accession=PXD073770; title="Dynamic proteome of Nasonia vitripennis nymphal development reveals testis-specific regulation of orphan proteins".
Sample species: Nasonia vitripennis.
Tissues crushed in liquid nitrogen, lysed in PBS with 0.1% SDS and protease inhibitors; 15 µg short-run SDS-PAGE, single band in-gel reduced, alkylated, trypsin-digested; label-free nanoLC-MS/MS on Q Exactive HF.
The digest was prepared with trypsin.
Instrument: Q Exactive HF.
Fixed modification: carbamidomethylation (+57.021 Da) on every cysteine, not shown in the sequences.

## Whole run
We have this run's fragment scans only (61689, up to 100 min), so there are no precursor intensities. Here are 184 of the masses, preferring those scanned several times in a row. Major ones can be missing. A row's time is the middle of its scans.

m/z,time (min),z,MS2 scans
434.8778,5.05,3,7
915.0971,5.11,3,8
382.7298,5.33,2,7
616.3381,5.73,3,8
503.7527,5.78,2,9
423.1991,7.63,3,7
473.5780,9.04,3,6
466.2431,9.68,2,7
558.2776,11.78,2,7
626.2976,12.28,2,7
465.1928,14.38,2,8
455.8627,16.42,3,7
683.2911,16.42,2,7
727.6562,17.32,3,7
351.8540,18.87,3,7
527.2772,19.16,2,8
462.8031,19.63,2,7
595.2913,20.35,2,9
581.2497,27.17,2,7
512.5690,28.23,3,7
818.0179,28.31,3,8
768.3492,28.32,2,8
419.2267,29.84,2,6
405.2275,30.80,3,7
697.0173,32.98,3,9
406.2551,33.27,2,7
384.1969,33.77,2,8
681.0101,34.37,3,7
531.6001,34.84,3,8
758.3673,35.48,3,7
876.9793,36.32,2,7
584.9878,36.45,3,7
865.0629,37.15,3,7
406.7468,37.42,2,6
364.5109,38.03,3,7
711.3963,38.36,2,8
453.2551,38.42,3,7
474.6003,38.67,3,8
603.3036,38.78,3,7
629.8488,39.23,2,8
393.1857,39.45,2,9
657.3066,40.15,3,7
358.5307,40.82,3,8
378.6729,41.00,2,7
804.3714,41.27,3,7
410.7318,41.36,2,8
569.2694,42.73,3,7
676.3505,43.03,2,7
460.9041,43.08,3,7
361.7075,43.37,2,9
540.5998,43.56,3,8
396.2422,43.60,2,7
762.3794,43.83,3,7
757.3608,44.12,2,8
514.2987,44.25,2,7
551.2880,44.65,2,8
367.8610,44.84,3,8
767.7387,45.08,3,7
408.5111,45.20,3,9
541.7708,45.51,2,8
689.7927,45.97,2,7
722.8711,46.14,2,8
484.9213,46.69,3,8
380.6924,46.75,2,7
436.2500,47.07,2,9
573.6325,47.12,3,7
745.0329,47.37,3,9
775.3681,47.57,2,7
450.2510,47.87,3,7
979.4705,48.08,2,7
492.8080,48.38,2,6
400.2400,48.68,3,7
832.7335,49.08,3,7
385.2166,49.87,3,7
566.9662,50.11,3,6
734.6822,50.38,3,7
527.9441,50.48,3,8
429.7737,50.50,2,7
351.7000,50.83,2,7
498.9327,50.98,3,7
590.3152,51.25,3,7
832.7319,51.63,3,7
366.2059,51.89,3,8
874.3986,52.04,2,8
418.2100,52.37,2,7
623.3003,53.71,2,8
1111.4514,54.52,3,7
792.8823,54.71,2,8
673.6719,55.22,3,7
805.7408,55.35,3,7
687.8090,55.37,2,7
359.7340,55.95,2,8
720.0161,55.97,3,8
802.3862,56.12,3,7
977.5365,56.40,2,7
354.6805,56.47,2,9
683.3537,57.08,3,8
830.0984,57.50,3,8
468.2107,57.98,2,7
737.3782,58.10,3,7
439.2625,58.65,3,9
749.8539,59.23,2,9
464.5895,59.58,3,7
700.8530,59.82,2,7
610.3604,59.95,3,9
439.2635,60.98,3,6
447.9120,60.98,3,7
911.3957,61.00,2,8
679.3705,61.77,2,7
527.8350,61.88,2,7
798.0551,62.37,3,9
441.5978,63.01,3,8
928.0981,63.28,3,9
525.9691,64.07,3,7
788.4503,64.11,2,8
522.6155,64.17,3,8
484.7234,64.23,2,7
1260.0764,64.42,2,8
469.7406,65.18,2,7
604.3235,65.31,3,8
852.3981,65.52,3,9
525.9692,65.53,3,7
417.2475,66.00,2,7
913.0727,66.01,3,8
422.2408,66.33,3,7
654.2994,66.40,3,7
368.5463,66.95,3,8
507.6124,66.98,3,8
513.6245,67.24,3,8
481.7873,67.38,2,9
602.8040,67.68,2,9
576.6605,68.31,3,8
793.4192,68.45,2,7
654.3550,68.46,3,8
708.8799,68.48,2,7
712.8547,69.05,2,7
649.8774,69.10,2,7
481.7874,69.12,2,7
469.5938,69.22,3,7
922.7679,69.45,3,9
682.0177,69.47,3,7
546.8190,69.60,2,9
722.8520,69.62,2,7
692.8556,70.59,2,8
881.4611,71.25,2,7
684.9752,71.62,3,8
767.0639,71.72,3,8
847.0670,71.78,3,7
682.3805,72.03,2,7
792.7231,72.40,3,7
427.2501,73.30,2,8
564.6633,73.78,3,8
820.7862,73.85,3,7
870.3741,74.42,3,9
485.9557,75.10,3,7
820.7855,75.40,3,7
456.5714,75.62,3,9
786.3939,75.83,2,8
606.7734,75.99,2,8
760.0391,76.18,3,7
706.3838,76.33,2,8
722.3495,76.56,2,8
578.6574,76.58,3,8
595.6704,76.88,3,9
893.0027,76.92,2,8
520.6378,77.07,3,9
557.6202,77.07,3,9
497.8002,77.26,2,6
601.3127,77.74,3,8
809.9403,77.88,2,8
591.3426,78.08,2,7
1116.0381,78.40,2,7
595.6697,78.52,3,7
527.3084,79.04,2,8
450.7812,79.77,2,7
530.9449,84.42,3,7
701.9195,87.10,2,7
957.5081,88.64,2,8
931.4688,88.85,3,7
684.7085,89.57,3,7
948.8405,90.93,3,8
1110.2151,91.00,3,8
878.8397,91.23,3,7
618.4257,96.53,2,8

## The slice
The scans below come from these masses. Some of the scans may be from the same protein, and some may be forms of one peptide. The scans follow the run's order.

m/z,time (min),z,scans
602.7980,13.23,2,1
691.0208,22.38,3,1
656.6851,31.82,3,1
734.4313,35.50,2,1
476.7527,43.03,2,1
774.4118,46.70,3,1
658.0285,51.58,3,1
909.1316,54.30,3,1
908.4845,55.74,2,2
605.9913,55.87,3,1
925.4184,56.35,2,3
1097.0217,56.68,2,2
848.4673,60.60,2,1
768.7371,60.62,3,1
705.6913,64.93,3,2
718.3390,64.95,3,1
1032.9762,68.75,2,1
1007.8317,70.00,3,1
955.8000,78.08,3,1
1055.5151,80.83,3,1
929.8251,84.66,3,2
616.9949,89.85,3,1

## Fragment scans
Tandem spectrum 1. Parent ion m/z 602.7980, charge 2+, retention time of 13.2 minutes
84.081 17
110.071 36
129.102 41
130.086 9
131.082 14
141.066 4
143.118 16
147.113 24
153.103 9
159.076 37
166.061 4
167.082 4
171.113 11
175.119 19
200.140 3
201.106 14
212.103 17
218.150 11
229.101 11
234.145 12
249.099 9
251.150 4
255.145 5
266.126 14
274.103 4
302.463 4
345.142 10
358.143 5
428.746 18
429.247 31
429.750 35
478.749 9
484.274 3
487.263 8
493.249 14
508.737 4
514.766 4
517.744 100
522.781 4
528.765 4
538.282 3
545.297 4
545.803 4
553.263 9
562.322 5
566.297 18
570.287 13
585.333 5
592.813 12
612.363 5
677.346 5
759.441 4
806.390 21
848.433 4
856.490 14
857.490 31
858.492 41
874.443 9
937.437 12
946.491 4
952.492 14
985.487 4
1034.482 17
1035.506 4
Peptide candidates:
#1 VAPMEDAKESK (0.99)
From: NADP-dependent oxidoreductase domain-containing protein (A0A7M7GH43)
Peak identities:
84.081 immonium K-NH3
129.102 y1-H2O
130.086 y1-NH3
143.118 a2
147.113 y1
153.103 b2-H2O
171.113 b2
234.145 y2
358.143 PME internal
508.737 y9-H2O 2+
517.744 y9 2+
545.297 y5-NH3
553.263 y10 2+
562.322 y5
677.346 y6
806.390 y7
937.437 y8
1034.482 y9

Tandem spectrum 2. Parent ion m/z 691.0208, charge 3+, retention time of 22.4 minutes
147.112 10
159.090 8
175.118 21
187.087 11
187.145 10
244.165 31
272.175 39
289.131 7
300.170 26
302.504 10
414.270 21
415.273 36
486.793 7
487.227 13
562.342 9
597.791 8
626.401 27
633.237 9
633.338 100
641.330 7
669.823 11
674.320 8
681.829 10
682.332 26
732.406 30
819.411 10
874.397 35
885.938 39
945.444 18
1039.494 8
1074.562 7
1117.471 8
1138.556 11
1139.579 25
Peptide candidates:
#1 LWSNTHKEDQVVPTCKK picked at isotope +1 (0.90)
From: NADP-dependent oxidoreductase domain-containing protein (A0A7M7GH43)
Peak identities:
147.112 y1
159.090 immonium W
272.175 a2
289.131 CK internal
300.170 b2
633.338 y5
669.823 b11 2+
732.406 y6
885.938 y15 2+
1074.562 y9

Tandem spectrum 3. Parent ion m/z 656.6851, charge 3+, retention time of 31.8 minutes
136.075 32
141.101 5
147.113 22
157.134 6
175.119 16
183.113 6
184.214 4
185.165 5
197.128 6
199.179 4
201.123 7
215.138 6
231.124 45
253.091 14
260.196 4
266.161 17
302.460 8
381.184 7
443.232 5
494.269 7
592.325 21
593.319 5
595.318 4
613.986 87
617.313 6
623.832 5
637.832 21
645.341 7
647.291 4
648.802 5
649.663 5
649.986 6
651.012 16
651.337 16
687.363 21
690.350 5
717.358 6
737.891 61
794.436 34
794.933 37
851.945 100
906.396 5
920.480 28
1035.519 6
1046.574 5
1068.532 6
Peptide candidates:
#1 KHDITVTGYSPLGRPGNR (0.90)
From: NADP-dependent oxidoreductase domain-containing protein (A0A7M7GH43)
Peak identities:
136.075 immonium Y
175.119 y1
183.113 TV-H2O internal
197.128 IT-H2O internal
201.123 TV internal
215.138 IT internal
253.091 HD internal
266.161 b2
381.184 b3
443.232 y4
494.269 b4
595.318 b5
613.986 y17 3+
637.832 y12 2+
651.012 parent-NH3 3+
687.363 y13 2+
737.891 y14 2+
794.436 y15 2+
794.933 y15 2+ 13C
851.945 y16 2+
920.480 y17 2+

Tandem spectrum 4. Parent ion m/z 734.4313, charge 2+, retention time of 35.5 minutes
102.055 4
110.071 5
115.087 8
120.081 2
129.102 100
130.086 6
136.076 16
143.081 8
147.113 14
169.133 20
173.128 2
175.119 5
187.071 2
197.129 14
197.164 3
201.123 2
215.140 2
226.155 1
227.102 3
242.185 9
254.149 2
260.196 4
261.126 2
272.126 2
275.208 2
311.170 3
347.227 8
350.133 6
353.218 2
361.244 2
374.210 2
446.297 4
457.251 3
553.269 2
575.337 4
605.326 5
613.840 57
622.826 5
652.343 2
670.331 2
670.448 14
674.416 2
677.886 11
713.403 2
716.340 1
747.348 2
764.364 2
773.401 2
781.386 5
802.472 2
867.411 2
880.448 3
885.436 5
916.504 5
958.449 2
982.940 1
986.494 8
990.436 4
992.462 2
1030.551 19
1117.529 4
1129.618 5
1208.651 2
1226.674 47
Peptide candidates:
#1 IKPVNNQVEVSLK (0.99)
From: NADP-dependent oxidoreductase domain-containing protein (A0A7M7GH43)
Peak identities:
102.055 immonium E
129.102 y1-H2O
130.086 y1-NH3
147.113 y1
169.133 PV-CO internal
173.128 SL-CO internal
197.129 PV internal
201.123 SL internal
226.155 KP internal
242.185 b2
260.196 y2
311.170 PVN internal
347.227 y3
446.297 y4
553.269 PVNNQ internal
575.337 y5
605.326 y11-NH3 2+
613.840 y11 2+
652.343 PVNNQV internal
674.416 y6
677.886 y12 2+
802.472 y7
916.504 y8
1030.551 y9
1129.618 y10
1208.651 b11
1226.674 y11

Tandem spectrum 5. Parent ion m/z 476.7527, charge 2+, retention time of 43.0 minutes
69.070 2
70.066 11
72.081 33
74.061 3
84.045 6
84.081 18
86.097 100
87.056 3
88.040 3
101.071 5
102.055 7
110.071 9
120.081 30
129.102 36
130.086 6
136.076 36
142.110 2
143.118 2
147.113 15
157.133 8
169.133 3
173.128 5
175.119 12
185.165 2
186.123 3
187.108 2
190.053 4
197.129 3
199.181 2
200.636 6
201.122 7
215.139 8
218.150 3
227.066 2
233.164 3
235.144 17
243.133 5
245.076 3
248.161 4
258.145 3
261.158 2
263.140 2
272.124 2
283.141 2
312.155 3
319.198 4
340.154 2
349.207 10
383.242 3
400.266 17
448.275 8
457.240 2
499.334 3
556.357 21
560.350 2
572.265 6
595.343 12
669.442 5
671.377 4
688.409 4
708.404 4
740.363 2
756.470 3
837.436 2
Peptide candidates:
#1 EDIFVTTK (0.99)
From: NADP-dependent oxidoreductase domain-containing protein (A0A7M7GH43)
Peak identities:
72.081 immonium V
74.061 immonium T
84.045 immonium E-H2O
84.081 immonium K-NH3
86.097 immonium L/I
88.040 immonium D
102.055 a1
120.081 immonium F
129.102 y1-H2O
130.086 y1-NH3
147.113 y1
173.128 VT-CO internal
201.122 VT internal
227.066 b2-H2O
233.164 IF-CO internal
245.076 b2
248.161 y2
261.158 IF internal
349.207 y3
448.275 y4
595.343 y5

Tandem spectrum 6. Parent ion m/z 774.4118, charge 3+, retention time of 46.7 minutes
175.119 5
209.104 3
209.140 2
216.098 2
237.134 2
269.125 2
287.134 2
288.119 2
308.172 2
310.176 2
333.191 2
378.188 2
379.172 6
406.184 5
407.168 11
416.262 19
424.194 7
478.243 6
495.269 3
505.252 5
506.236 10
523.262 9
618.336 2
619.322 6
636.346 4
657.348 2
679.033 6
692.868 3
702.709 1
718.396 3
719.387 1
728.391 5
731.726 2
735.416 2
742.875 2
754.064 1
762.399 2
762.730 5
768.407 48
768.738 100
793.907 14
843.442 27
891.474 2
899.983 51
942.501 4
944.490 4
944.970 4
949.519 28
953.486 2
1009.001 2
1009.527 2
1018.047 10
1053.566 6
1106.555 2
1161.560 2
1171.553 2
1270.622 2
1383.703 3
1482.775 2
Peptide candidates:
#1 QSAHVIVMAATNRPNSIDGALR (0.99)
From: vesicle-fusing ATPase (A0A7M7G6V3)
Peak identities:
175.119 y1
209.104 AH internal
209.140 HV-CO internal
216.098 b2
237.134 HV internal
269.125 b3-H2O
287.134 b3
308.172 AHV internal
406.184 b4-H2O
407.168 b4-NH3
416.262 y4
424.194 b4
495.269 a5
505.252 b5-H2O
506.236 b5-NH3
523.262 b5
618.336 b6-H2O
619.322 b6-NH3
636.346 b6
657.348 y12 2+
679.033 y19 3+
692.868 y13 2+
702.709 y20 3+
719.387 y14-H2O 2+
728.391 y14 2+
731.726 y21 3+
735.416 b7
768.407 parent-H2O 3+
768.738 parent-NH3 3+
793.907 y15 2+
843.442 y16 2+
891.474 y17-NH3 2+
899.983 y17 2+
942.501 y9
944.970 b18-NH3 2+
949.519 y18 2+
953.486 b18 2+
1009.001 b20-NH3 2+
1009.527 y19-NH3 2+
1018.047 y19 2+
1053.566 y20 2+

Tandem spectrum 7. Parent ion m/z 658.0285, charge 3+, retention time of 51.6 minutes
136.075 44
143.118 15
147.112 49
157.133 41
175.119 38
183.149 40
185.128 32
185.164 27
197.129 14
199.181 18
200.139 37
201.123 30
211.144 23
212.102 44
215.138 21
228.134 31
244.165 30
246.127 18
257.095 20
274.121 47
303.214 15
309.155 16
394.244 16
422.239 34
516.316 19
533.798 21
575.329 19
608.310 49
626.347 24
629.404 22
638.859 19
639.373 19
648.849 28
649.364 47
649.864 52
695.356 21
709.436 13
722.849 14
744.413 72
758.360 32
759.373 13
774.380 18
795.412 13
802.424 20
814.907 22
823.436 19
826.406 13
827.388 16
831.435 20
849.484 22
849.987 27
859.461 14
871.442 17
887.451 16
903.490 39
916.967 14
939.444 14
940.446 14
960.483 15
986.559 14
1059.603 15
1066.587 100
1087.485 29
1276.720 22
Peptide candidates:
#1 LCPLPNPIPTNKPGVEPK picked at isotope +1 (0.90)
From: E3 SUMO-protein ligase PIAS3 (A0A7M7HH22)
Peak identities:
147.112 y1
244.165 y2
246.127 a2
274.121 b2
309.155 PNP internal
422.239 PLPN internal
533.798 y10 2+
626.347 y6
638.859 y12 2+
695.356 b6
744.413 y14 2+
849.484 y16 2+
849.987 y16 2+ 13C
1066.587 y10
1276.720 y12

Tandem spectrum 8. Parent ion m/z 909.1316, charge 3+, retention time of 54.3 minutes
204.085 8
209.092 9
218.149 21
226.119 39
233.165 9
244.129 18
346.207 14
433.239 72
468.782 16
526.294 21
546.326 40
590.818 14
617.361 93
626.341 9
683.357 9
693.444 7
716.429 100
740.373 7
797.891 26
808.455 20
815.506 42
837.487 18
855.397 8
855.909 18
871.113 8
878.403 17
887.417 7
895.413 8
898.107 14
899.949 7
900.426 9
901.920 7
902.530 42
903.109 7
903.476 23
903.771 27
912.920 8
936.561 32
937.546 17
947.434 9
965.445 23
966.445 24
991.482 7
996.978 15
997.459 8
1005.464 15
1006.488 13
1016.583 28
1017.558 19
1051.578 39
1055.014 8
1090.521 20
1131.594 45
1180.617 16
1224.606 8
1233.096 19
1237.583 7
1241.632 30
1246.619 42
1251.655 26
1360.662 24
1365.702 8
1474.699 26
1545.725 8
Peptide candidates:
#1 DKPNRLLVDEANNDDNSVVALSQAK (0.99)
From: vesicle-fusing ATPase (A0A7M7G6V3)
Peak identities:
218.149 y2
226.119 b2-H2O
244.129 b2
346.207 y3
433.239 y4
468.782 b8 2+
526.294 b9 2+
546.326 y5
590.818 b10 2+
617.361 y6
626.341 b11 2+
683.357 b12 2+
716.429 y7
740.373 b13 2+
797.891 b14 2+
815.506 y8
837.487 b7
855.397 b15 2+
895.413 y17 2+
902.530 y9
903.109 parent-H2O 3+
936.561 b8
947.434 b17-NH3 2+
996.978 b18-NH3 2+
1005.464 b18 2+
1016.583 y10
1051.578 b9
1055.014 b19 2+
1090.521 b20 2+
1131.594 y11
1180.617 b10
1233.096 y23-NH3 2+
1241.632 y23 2+
1246.619 y12
1251.655 b11
1360.662 y13
1365.702 b12
1474.699 y14
1545.725 y15

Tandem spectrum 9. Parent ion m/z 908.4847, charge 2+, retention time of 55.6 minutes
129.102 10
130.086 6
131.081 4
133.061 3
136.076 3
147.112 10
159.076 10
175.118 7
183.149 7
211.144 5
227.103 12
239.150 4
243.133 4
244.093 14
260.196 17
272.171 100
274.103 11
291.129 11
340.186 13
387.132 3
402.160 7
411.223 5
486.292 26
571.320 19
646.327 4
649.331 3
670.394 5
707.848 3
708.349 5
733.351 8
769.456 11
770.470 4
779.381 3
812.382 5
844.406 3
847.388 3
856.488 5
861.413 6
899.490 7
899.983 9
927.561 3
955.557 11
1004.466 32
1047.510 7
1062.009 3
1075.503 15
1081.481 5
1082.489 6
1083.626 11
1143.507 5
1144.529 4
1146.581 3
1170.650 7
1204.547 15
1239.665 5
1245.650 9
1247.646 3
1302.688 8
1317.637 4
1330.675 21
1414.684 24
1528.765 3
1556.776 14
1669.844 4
Peptide candidates:
#1 VRLSDVVSVQSCPEIK (0.99)
From: vesicle-fusing ATPase (A0A7M7G6V3)
Peak identities:
129.102 y1-H2O
130.086 y1-NH3
147.112 y1
239.150 b2-NH3
260.196 y2
340.186 PEI internal
387.132 CPE internal
486.292 y4
571.320 b5
646.327 y5
670.394 b6
733.351 y6
769.456 b7
856.488 b8
861.413 y7
899.490 parent-H2O 2+
899.983 parent-NH3 2+
927.561 a9
955.557 b9
1047.510 y9
1083.626 b10
1146.581 y10
1170.650 b11
1245.650 y11
1302.688 a12
1330.675 b12
1556.776 b14
1669.844 b15
Looks chimeric with: SADQPIEAPEEVYDPR (2+, m/z 908.43): b2 159.076, y1 175.118, y2 272.171, b3 274.103, b4 402.160, y5 649.331, b8 812.382, y8 1004.466, y9 1075.503, y10 1204.547, y11 1317.637, y12 1414.684

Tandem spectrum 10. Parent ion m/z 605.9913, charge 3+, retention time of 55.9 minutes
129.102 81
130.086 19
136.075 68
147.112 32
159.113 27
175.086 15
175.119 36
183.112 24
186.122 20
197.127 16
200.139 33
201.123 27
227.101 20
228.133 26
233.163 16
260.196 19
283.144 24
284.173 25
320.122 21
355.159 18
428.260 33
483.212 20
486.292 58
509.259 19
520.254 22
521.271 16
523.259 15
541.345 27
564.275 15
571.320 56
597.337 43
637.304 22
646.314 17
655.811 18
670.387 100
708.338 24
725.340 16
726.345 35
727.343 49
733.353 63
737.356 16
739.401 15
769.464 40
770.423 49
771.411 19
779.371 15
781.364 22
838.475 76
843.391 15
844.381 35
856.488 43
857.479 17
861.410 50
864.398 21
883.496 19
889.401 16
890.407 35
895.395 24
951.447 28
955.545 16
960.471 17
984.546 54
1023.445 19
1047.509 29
Same neutral mass as scan 9, at another charge and at about the same time. Shared peaks include that scan's b9, y1, y2, y4, y5, y6, y7 and y9.
Peptide candidates:
#1 VRLSDVVSVQSCPEIK (0.99)
From: vesicle-fusing ATPase (A0A7M7G6V3)
Peak identities:
129.102 y1-H2O
130.086 y1-NH3
147.112 y1
260.196 y2
486.292 y4
571.320 b5
646.314 y5
670.387 b6
733.353 y6
769.464 b7
838.475 b8-H2O
843.391 y7-H2O
844.381 y7-NH3
856.488 b8
861.410 y7
955.545 b9
960.471 y8
1047.509 y9
Looks chimeric with: QVTINDLPVGR (2+, m/z 606.34): y1 175.119, b2 228.133, y4 428.260, y5 541.345, y8 883.496, y9 984.546

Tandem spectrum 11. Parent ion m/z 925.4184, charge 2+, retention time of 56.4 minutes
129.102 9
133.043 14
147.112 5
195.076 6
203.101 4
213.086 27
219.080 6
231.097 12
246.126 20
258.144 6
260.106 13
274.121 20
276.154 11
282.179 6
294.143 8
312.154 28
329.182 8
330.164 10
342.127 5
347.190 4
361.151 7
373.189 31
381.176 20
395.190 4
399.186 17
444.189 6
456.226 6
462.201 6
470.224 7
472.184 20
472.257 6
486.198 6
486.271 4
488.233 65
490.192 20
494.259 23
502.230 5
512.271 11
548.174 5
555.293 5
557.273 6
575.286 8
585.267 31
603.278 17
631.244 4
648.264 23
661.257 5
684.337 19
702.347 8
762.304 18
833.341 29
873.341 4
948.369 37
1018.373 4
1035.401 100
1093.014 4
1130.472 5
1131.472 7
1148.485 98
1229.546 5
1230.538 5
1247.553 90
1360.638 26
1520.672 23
Peptide candidates:
#1 ETVCIVLSDANCPDEK (0.99)
From: vesicle-fusing ATPase (A0A7M7G6V3)
Peak identities:
129.102 y1-H2O
133.043 immonium C(cam)
147.112 y1
203.101 a2
213.086 b2-H2O
231.097 b2
246.126 CI-CO internal
258.144 y2-H2O
260.106 VC internal
274.121 CI internal
276.154 y2
312.154 b3-H2O
330.164 b3
342.127 PDE internal
361.151 TVC internal
373.189 VCI internal
462.201 a4
470.224 y4-H2O
472.184 b4-H2O
472.257 VCIV internal
486.271 CIVL internal
488.233 y4
490.192 b4
575.286 a5
585.267 b5-H2O
603.278 b5
648.264 y5
684.337 b6-H2O
702.347 b6
762.304 y6
833.341 y7
948.369 y8
1018.373 y9-NH3
1035.401 y9
1130.472 y10-H2O
1148.485 y10
1229.546 y11-H2O
1247.553 y11
1360.638 y12
1520.672 y13

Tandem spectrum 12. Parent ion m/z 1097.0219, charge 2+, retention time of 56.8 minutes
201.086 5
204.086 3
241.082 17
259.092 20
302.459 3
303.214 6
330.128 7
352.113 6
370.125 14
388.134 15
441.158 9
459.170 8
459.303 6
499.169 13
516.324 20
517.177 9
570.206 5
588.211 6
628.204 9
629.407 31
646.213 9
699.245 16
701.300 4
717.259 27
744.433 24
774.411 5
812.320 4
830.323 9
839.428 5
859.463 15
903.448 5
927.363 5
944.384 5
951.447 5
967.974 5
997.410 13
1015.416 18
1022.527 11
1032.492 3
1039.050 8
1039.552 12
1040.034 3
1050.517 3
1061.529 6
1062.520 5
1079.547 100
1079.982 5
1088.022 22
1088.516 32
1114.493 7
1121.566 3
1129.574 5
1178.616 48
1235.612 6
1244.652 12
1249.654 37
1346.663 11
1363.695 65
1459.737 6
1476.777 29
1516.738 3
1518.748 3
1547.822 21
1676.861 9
Peptide candidates:
#1 EEEEEALNAVGYDDIGGVRK (0.99)
From: vesicle-fusing ATPase (A0A7M7G6V3)
Peak identities:
201.086 EA internal
241.082 b2-H2O
259.092 b2
303.214 y2
330.128 EEA internal
370.125 b3-H2O
388.134 b3
459.170 EEEA internal
459.303 y4
499.169 b4-H2O
516.324 y5
517.177 b4
628.204 b5-H2O
629.407 y6
646.213 b5
699.245 b6-H2O
717.259 b6
744.433 y7
774.411 y15 2+
859.463 y8
903.448 y17 2+
927.363 b8-NH3
944.384 b8
967.974 y18 2+
997.410 b9-H2O
1015.416 b9
1022.527 y9
1032.492 y19 2+
1061.529 y10-H2O
1062.520 y10-NH3
1079.547 y10
1088.022 parent-H2O 2+
1088.516 parent-H2O 2+ 13C
1114.493 b10
1178.616 y11
1249.654 y12
1346.663 y13-NH3
1363.695 y13
1476.777 y14
1547.822 y15
1676.861 y16

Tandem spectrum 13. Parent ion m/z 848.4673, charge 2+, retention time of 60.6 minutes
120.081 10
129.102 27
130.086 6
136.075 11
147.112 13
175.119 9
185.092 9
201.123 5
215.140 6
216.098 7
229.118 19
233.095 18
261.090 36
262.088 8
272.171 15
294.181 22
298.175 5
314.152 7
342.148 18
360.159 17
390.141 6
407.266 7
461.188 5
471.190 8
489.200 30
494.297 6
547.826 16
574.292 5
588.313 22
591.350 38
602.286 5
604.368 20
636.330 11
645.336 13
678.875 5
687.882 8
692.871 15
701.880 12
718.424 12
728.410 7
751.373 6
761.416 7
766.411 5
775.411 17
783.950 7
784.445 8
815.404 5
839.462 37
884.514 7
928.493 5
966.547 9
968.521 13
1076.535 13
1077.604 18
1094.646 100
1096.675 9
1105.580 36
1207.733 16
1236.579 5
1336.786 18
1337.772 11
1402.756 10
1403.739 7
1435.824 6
Peptide candidates:
#1 EMVELPLRHPSLFK (0.99)
From: vesicle-fusing ATPase (A0A7M7G6V3)
Peak identities:
120.081 immonium F
129.102 y1-H2O
130.086 y1-NH3
147.112 y1
185.092 PS internal
201.123 SL internal
229.118 VE internal
233.095 a2
261.090 b2
294.181 y2
298.175 PSL internal
342.148 b3-H2O
360.159 b3
407.266 y3
471.190 b4-H2O
489.200 b4
494.297 y4
547.826 y9 2+
574.292 a5
591.350 y5
602.286 b5
604.368 y10 2+
636.330 b11-H2O 2+
645.336 b11 2+
692.871 b12-H2O 2+
701.880 b12 2+
718.424 y12 2+
728.410 y6
766.411 b13-H2O 2+
775.411 b13 2+
783.950 y13 2+
784.445 y13 2+ 13C
839.462 parent-H2O 2+
884.514 y7
968.521 b8
1094.646 y9
1105.580 b9
1207.733 y10
1336.786 y11
1402.756 b12
1435.824 y12

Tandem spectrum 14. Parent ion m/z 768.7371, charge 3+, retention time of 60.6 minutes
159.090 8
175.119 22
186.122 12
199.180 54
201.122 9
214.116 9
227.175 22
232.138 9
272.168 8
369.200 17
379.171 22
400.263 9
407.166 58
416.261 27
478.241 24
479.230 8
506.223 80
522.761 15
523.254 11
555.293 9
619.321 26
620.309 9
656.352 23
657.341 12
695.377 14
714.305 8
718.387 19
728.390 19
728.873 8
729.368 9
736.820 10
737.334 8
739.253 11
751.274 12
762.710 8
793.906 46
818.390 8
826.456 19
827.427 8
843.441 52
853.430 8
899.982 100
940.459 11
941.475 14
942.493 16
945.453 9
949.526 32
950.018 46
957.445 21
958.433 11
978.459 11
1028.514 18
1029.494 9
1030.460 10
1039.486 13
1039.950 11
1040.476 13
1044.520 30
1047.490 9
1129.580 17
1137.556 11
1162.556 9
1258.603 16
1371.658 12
Compared with scan 6, the neutral mass is about 17.02 Da lighter. Recurring here: scan 6's y4, y9, y12 2+, y14 2+, y15 2+, y16 2+, y17 2+ and y18 2+. Shifted by that mass: that scan's b4 to 407.166, b6 to 619.321, b7 to 718.387.
Peptide candidates:
#1 (pyro)-QSAHVIVMAATNRPNSIDGALR (0.90)
From: vesicle-fusing ATPase (A0A7M7G6V3)
Peak identities:
175.119 y1
379.171 a4
407.166 b4
416.261 y4
619.321 b6
657.341 y12 2+
718.387 b7
728.390 y14 2+
793.906 y15 2+
827.427 y8-H2O
843.441 y16 2+
899.982 y17 2+
942.493 y9
949.526 y18 2+

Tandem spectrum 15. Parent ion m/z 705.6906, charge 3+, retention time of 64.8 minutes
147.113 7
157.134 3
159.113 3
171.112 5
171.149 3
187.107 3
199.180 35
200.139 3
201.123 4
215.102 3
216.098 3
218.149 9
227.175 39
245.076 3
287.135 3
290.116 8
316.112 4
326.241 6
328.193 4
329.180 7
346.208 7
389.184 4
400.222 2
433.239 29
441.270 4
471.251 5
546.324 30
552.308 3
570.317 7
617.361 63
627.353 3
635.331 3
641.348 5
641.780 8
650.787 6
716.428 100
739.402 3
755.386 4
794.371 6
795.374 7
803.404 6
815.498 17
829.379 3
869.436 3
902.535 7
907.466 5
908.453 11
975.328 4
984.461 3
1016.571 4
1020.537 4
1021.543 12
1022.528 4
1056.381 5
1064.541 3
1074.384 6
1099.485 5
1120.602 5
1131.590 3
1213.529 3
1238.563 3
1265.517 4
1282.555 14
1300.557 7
Compared with scan 8, this peptide measures about 610.32 Da lighter. Recurring here: scan 8's y4, y5, y6, y7, y8, y9, y10 and y11. Moved by the same mass: that scan's b8 to 326.241 (b3 here), b12 to 755.386 (b7 here).
Peptide candidates:
#1 LLVDEANNDDNSVVALSQAK (0.99)
From: vesicle-fusing ATPase (A0A7M7G6V3)
Peak identities:
147.113 y1
159.113 SV-CO internal
171.112 VA internal
187.107 SV internal
199.180 a2
200.139 y2-H2O
201.123 y2-NH3
215.102 VD internal
216.098 SQ internal
218.149 y2
227.175 b2
245.076 DE internal
287.135 SQA internal
316.112 DEA internal
326.241 b3
329.180 y3-NH3
346.208 y3
433.239 y4
441.270 b4
546.324 y5
552.308 b5-H2O
570.317 b5
617.361 y6
641.348 b6
716.428 y7
755.386 b7
815.498 y8
829.379 y16-NH3 2+
869.436 b8
902.535 y9
984.461 b9
1016.571 y10
1099.485 b10
1131.590 y11
1213.529 b11
1282.555 b12-H2O
1300.557 b12

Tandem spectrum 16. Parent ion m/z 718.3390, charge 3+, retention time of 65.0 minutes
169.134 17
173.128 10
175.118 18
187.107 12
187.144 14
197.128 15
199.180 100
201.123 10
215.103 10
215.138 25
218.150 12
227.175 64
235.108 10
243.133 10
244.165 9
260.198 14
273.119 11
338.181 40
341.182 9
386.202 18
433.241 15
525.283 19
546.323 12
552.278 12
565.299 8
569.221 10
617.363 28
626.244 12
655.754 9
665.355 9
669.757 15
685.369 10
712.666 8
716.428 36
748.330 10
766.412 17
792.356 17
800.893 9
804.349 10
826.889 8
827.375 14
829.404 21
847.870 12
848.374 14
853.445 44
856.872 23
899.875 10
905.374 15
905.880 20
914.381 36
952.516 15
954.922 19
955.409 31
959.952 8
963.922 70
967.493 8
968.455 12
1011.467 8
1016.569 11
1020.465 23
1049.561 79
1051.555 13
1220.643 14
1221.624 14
Against scan 15, this peptide measures about 37.95 Da heavier. Shared peaks include that scan's b2, y2, y4, y5, y6, y7 and y10.
Peptide candidates:
#1 LLVDEANNDDNSVVALSQAK with a calcium ion in place of two protons (+37.947 Da) (unlocalised) (0.90)
From: vesicle-fusing ATPase (A0A7M7G6V3)
Peak identities:
187.107 SV internal
199.180 a2
201.123 y2-NH3
215.103 VD internal
218.150 y2
227.175 b2
433.241 y4
546.323 y5
617.363 y6
712.666 parent-NH3 3+
716.428 y7
792.356 y15 2+
847.870 y16-H2O 2+
848.374 y16-H2O 2+ 13C
856.872 y16 2+
905.374 y17-H2O 2+
905.880 y17-NH3 2+
914.381 y17 2+
954.922 y18-H2O 2+
955.409 y18-NH3 2+
963.922 y18 2+
1011.467 y19-H2O 2+
1016.569 y10
1020.465 y19 2+

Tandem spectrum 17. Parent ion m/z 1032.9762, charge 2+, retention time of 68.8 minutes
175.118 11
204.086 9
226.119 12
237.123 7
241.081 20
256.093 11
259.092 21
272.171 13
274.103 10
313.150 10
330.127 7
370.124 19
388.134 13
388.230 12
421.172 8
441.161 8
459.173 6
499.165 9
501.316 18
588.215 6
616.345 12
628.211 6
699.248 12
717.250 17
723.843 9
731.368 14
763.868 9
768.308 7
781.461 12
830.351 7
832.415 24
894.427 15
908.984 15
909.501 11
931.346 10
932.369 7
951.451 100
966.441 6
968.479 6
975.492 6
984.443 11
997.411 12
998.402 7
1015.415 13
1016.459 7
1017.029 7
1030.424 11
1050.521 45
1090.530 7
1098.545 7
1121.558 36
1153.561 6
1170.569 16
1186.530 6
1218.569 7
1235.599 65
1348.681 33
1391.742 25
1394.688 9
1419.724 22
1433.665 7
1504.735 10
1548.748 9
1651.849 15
Compared with scan 12, the neutral mass is about 128.09 Da lighter. The peaks in common include scan 12's b2, b3, b6 and b9. Shifted by that mass: that scan's y2 to 175.118 (y1 here), y5 to 388.230 (y4 here), y6 to 501.316 (y5 here), y7 to 616.345 (y6 here), y8 to 731.368 (y7 here).
Peptide candidates:
#1 EEEEEALNAVGYDDIGGVR (0.99)
From: vesicle-fusing ATPase (A0A7M7G6V3)
Peak identities:
175.118 y1
241.081 b2-H2O
259.092 b2
330.127 EEA internal
370.124 b3-H2O
388.134 b3
388.230 y4
459.173 EEEA internal
499.165 b4-H2O
501.316 y5
616.345 y6
628.211 b5-H2O
699.248 b6-H2O
717.250 b6
731.368 y7
830.351 b7
894.427 y8
951.451 y9
997.411 b9-H2O
998.402 b9-NH3
1015.415 b9
1050.521 y10
1121.558 y11
1218.569 y12-NH3
1235.599 y12
1348.681 y13
1419.724 y14
1548.748 y15

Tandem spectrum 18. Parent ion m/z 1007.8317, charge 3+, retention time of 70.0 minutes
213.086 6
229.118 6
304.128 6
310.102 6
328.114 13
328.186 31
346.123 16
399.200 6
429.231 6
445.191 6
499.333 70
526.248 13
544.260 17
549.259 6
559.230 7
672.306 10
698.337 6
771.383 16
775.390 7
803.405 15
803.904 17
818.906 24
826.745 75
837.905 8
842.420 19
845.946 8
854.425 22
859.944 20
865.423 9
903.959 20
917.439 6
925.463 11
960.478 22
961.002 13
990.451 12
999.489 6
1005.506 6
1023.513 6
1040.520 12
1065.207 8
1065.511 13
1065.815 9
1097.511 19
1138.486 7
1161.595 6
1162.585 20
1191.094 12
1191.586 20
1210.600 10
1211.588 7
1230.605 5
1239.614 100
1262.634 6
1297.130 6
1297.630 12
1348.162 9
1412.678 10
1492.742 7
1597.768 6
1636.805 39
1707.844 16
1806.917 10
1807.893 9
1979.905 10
Peptide candidates:
#1 VVETDPGPFCIVAPETVIHCEGDPVKR (0.90)
From: vesicle-fusing ATPase (A0A7M7G6V3)
Peak identities:
213.086 DP internal
229.118 VE internal
328.114 ETD-H2O internal
328.186 b3
346.123 ETD internal
399.200 PGPF internal
429.231 b4
445.191 VETD internal
499.333 y4
526.248 b5-H2O
544.260 b5
549.259 y9 2+
559.230 PGPFC internal
698.337 b7
818.906 y14 2+
854.425 y15 2+
903.959 y16 2+
1040.520 y18 2+
1097.511 y9
1162.585 y20 2+
1191.094 y21 2+
1191.586 y21 2+ 13C
1210.600 y10
1230.605 y22-H2O 2+
1239.614 y22 2+
1297.130 y23 2+
1297.630 y23 2+ 13C
1636.805 y14
1707.844 y15
1806.917 y16

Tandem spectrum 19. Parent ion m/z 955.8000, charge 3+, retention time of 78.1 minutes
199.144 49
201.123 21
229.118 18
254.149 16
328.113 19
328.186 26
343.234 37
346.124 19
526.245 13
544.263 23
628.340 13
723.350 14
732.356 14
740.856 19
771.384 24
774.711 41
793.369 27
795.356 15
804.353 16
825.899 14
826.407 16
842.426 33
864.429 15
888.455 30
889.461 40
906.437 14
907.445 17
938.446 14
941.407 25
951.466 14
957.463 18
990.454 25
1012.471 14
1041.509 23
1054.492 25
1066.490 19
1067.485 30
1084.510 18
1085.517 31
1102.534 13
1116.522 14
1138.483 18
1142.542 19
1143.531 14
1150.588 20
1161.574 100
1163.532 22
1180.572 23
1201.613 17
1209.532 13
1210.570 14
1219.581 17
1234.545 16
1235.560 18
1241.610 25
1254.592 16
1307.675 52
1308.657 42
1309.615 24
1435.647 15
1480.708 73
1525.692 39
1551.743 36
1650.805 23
Relative to scan 18, the neutral mass is about 156.10 Da lighter. Recurring here: that scan's b3 and b5. Shifted by that mass, divided by the ion's charge: scan 18's y4 to 343.234 (y3 here), y9 to 941.407 (y8 here), y10 to 1054.492 (y9 here), y14 to 1480.708 (y13 here), y14 2+ to 740.856 (y13 2+ here).
Peptide candidates:
#1 VVETDPGPFCIVAPETVIHCEGDPVK (0.90)
From: vesicle-fusing ATPase (A0A7M7G6V3)
Peak identities:
199.144 b2
328.113 ETD-H2O internal
328.186 b3
343.234 y3
346.124 ETD internal
526.245 b5-H2O
544.263 b5
732.356 y13-NH3 2+
740.856 y13 2+
804.353 y7
825.899 y15 2+
826.407 y15 2+ 13C
941.407 y8
1054.492 y9
1084.510 y19 2+
1102.534 b20-H2O 2+
1161.574 y21 2+
1210.570 y22-NH3 2+
1254.592 y11
1480.708 y13
1551.743 y14
1650.805 y15

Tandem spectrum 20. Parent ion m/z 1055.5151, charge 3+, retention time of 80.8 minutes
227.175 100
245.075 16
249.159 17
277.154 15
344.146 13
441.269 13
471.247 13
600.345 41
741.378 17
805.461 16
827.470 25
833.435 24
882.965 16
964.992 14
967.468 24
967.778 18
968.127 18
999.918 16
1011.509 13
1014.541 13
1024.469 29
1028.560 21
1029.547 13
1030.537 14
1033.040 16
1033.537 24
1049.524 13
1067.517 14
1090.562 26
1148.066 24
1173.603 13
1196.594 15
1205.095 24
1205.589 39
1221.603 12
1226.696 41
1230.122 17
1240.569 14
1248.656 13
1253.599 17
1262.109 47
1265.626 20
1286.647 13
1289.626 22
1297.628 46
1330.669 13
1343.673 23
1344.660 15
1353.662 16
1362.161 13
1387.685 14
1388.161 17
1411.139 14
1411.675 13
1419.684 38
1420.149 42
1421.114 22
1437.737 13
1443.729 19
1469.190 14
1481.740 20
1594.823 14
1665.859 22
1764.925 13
Peptide candidates:
#1 LLVDEANNDDNSVVALSQAKM(ox)DELQLFR picked at isotope +1 (0.90)
From: vesicle-fusing ATPase (A0A7M7G6V3)
Peak identities:
227.175 b2
245.075 DE internal
344.146 VDE internal
441.269 b4
741.378 y12 2+
805.461 y6
833.435 y14 2+
882.965 y15 2+
1033.040 y18 2+
1033.537 y18 2+ 13C
1049.524 parent-NH3 3+
1067.517 y8
1090.562 y19 2+
1148.066 y20 2+
1205.095 y21 2+
1205.589 y21 2+ 13C
1253.599 y22-NH3 2+
1262.109 y22 2+
1265.626 y23-CH4SO 2+
1297.628 y23 2+
1362.161 y24 2+
1411.139 y25-NH3 2+
1469.190 y26 2+
1481.740 y12
1594.823 y13
1665.859 y14
1764.925 y15

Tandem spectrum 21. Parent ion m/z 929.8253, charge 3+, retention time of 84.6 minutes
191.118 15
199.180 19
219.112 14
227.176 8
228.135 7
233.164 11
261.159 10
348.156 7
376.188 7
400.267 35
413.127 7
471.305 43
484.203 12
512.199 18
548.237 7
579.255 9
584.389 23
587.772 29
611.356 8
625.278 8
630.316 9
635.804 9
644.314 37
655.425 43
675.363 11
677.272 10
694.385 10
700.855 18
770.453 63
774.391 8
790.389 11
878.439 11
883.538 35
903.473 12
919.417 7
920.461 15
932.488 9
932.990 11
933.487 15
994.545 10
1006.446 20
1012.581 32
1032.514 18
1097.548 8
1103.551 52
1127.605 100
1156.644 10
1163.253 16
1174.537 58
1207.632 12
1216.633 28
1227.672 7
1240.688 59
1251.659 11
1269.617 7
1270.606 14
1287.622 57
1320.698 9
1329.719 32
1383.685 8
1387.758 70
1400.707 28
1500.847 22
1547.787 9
Peptide candidates:
#1 AFEEAEKNSPAIIFIDELDAIAPKR (0.99)
From: vesicle-fusing ATPase (A0A7M7G6V3)
Peak identities:
191.118 a2
199.180 II-CO internal
219.112 b2
227.176 II internal
233.164 IF-CO internal
261.159 IF internal
348.156 b3
376.188 FID internal
400.267 y3
471.305 y4
548.237 b5
579.255 b11-NH3 2+
584.389 y5
587.772 b11 2+
635.804 b12-NH3 2+
644.314 b12 2+
655.425 y6
677.272 b6
694.385 y12 2+
700.855 b13 2+
770.453 y7
774.391 b14 2+
883.538 y8
919.417 b8
1006.446 b9
1012.581 y9
1127.605 y10
1174.537 b11
1240.688 y11
1269.617 b12-H2O
1270.606 b12-NH3
1287.622 b12
1383.685 b13-NH3
1387.758 y12
1400.707 b13
1500.847 y13
1547.787 b14

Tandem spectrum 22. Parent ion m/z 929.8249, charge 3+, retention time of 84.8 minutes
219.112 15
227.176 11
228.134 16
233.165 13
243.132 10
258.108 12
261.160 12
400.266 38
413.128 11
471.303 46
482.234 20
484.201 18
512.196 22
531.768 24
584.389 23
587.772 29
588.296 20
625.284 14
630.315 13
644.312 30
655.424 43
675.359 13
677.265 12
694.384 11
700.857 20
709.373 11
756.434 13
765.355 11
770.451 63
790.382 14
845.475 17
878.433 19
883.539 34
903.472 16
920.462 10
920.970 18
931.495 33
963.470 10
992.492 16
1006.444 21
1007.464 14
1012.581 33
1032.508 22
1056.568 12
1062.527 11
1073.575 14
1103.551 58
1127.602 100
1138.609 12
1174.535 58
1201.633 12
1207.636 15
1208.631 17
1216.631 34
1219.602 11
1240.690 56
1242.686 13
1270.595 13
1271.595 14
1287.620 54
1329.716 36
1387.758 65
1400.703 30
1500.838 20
The same precursor as scan 21 and at about the same time. The peaks in common include scan 21's y7, y8, y9, y10, y11, y12, y12 2+ and y13.
Peptide candidates:
#1 AFEEAEKNSPAIIFIDELDAIAPKR (0.99)
From: vesicle-fusing ATPase (A0A7M7G6V3)
Peak identities:
219.112 b2
227.176 II internal
233.165 IF-CO internal
243.132 EL internal
261.160 IF internal
400.266 y3
471.303 y4
584.389 y5
587.772 b11 2+
644.312 b12 2+
655.424 y6
694.384 y12 2+
700.857 b13 2+
770.451 y7
883.539 y8
1006.444 b9
1012.581 y9
1127.602 y10
1174.535 b11
1240.690 y11
1270.595 b12-NH3
1271.595 b12-NH3 13C
1287.620 b12
1387.758 y12
1400.703 b13
1500.838 y13

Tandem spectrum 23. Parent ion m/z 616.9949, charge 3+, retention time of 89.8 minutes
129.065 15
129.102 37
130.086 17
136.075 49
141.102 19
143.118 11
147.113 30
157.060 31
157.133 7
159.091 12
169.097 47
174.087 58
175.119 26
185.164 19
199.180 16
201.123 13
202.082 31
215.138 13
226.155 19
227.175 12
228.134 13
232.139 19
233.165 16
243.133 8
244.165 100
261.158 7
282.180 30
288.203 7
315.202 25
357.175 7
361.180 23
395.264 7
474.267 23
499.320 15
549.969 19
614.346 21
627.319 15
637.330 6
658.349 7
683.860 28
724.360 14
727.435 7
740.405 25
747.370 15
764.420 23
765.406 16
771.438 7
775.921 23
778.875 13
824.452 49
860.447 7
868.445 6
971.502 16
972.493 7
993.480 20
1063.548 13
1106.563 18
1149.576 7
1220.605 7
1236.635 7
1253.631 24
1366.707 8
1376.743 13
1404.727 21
Peptide candidates:
#1 NSPAIIFIDELDAIAPK, carrying a sodium ion in place of a proton (+21.982 Da) at an undetermined site (0.90)
From: vesicle-fusing ATPase (A0A7M7G6V3)
Peak identities:
129.102 y1-H2O
130.086 y1-NH3
141.102 PA-CO internal
147.113 y1
169.097 PA internal
174.087 a2
199.180 II-CO internal
202.082 b2
226.155 y2-H2O
227.175 II internal
233.165 IF-CO internal
244.165 y2
261.158 IF internal
282.180 PAI internal
315.202 y3
395.264 PAII internal
499.320 y5
549.969 y15 3+
614.346 y6
627.319 y11 2+
683.860 y12 2+
727.435 y7
740.405 y13 2+
775.921 y14 2+
824.452 y15 2+
860.447 y8-H2O
971.502 b9
993.480 y9
1106.563 y10
1253.631 y11
1366.707 y12

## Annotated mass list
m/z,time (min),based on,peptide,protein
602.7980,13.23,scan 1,VAPMEDAKESK,NADP-dependent oxidoreductase domain-containing protein (A0A7M7GH43)
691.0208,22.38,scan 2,LWSNTHKEDQVVPTCKK picked at isotope +1,NADP-dependent oxidoreductase domain-containing protein (A0A7M7GH43)
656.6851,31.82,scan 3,KHDITVTGYSPLGRPGNR,NADP-dependent oxidoreductase domain-containing protein (A0A7M7GH43)
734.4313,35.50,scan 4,IKPVNNQVEVSLK,NADP-dependent oxidoreductase domain-containing protein (A0A7M7GH43)
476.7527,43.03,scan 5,EDIFVTTK,NADP-dependent oxidoreductase domain-containing protein (A0A7M7GH43)
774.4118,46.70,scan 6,QSAHVIVMAATNRPNSIDGALR,vesicle-fusing ATPase (A0A7M7G6V3)
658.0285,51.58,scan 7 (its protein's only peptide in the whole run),LCPLPNPIPTNKPGVEPK picked at isotope +1,E3 SUMO-protein ligase PIAS3 (A0A7M7HH22) (rests on one peptide)
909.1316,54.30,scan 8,DKPNRLLVDEANNDDNSVVALSQAK,vesicle-fusing ATPase (A0A7M7G6V3)
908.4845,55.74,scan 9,VRLSDVVSVQSCPEIK,vesicle-fusing ATPase (A0A7M7G6V3)
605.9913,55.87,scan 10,VRLSDVVSVQSCPEIK,vesicle-fusing ATPase (A0A7M7G6V3)
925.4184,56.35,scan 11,ETVCIVLSDANCPDEK,vesicle-fusing ATPase (A0A7M7G6V3)
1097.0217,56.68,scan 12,EEEEEALNAVGYDDIGGVRK,vesicle-fusing ATPase (A0A7M7G6V3)
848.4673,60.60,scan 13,EMVELPLRHPSLFK,vesicle-fusing ATPase (A0A7M7G6V3)
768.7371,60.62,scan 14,(pyro)-QSAHVIVMAATNRPNSIDGALR,vesicle-fusing ATPase (A0A7M7G6V3)
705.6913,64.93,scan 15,LLVDEANNDDNSVVALSQAK,vesicle-fusing ATPase (A0A7M7G6V3)
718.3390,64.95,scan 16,"LLVDEANNDDNSVVALSQAK and a calcium ion in place of two protons (+37.947 Da), position not fixed by the fragments",vesicle-fusing ATPase (A0A7M7G6V3)
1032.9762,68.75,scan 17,EEEEEALNAVGYDDIGGVR,vesicle-fusing ATPase (A0A7M7G6V3)
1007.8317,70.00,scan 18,VVETDPGPFCIVAPETVIHCEGDPVKR,vesicle-fusing ATPase (A0A7M7G6V3)
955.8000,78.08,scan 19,VVETDPGPFCIVAPETVIHCEGDPVK,vesicle-fusing ATPase (A0A7M7G6V3)
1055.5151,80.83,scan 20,LLVDEANNDDNSVVALSQAKM(ox)DELQLFR picked at isotope +1,vesicle-fusing ATPase (A0A7M7G6V3)
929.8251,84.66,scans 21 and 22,AFEEAEKNSPAIIFIDELDAIAPKR,vesicle-fusing ATPase (A0A7M7G6V3)
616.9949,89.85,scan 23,NSPAIIFIDELDAIAPK with a sodium ion in place of a proton (+21.982 Da); the site is not settled,vesicle-fusing ATPase (A0A7M7G6V3)

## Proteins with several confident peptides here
- Scans 1, 2, 3, 4 and 5: 5 peptides of NADP-dependent oxidoreductase domain-containing protein (A0A7M7GH43). These scans cover residues 72-96, 177-189, 201-218 and 294-304 of its 312 residues.
- Scans 6, 8, 9, 10, 11, 12, 13, 14, 15, 16, 17, 18, 19, 20, 21, 22 and 23: 13 peptides of vesicle-fusing ATPase (A0A7M7G6V3). These scans cover residues 19-51, 64-79, 92-107, 163-209, 216-229, 287-311 and 335-356 of its 801 residues.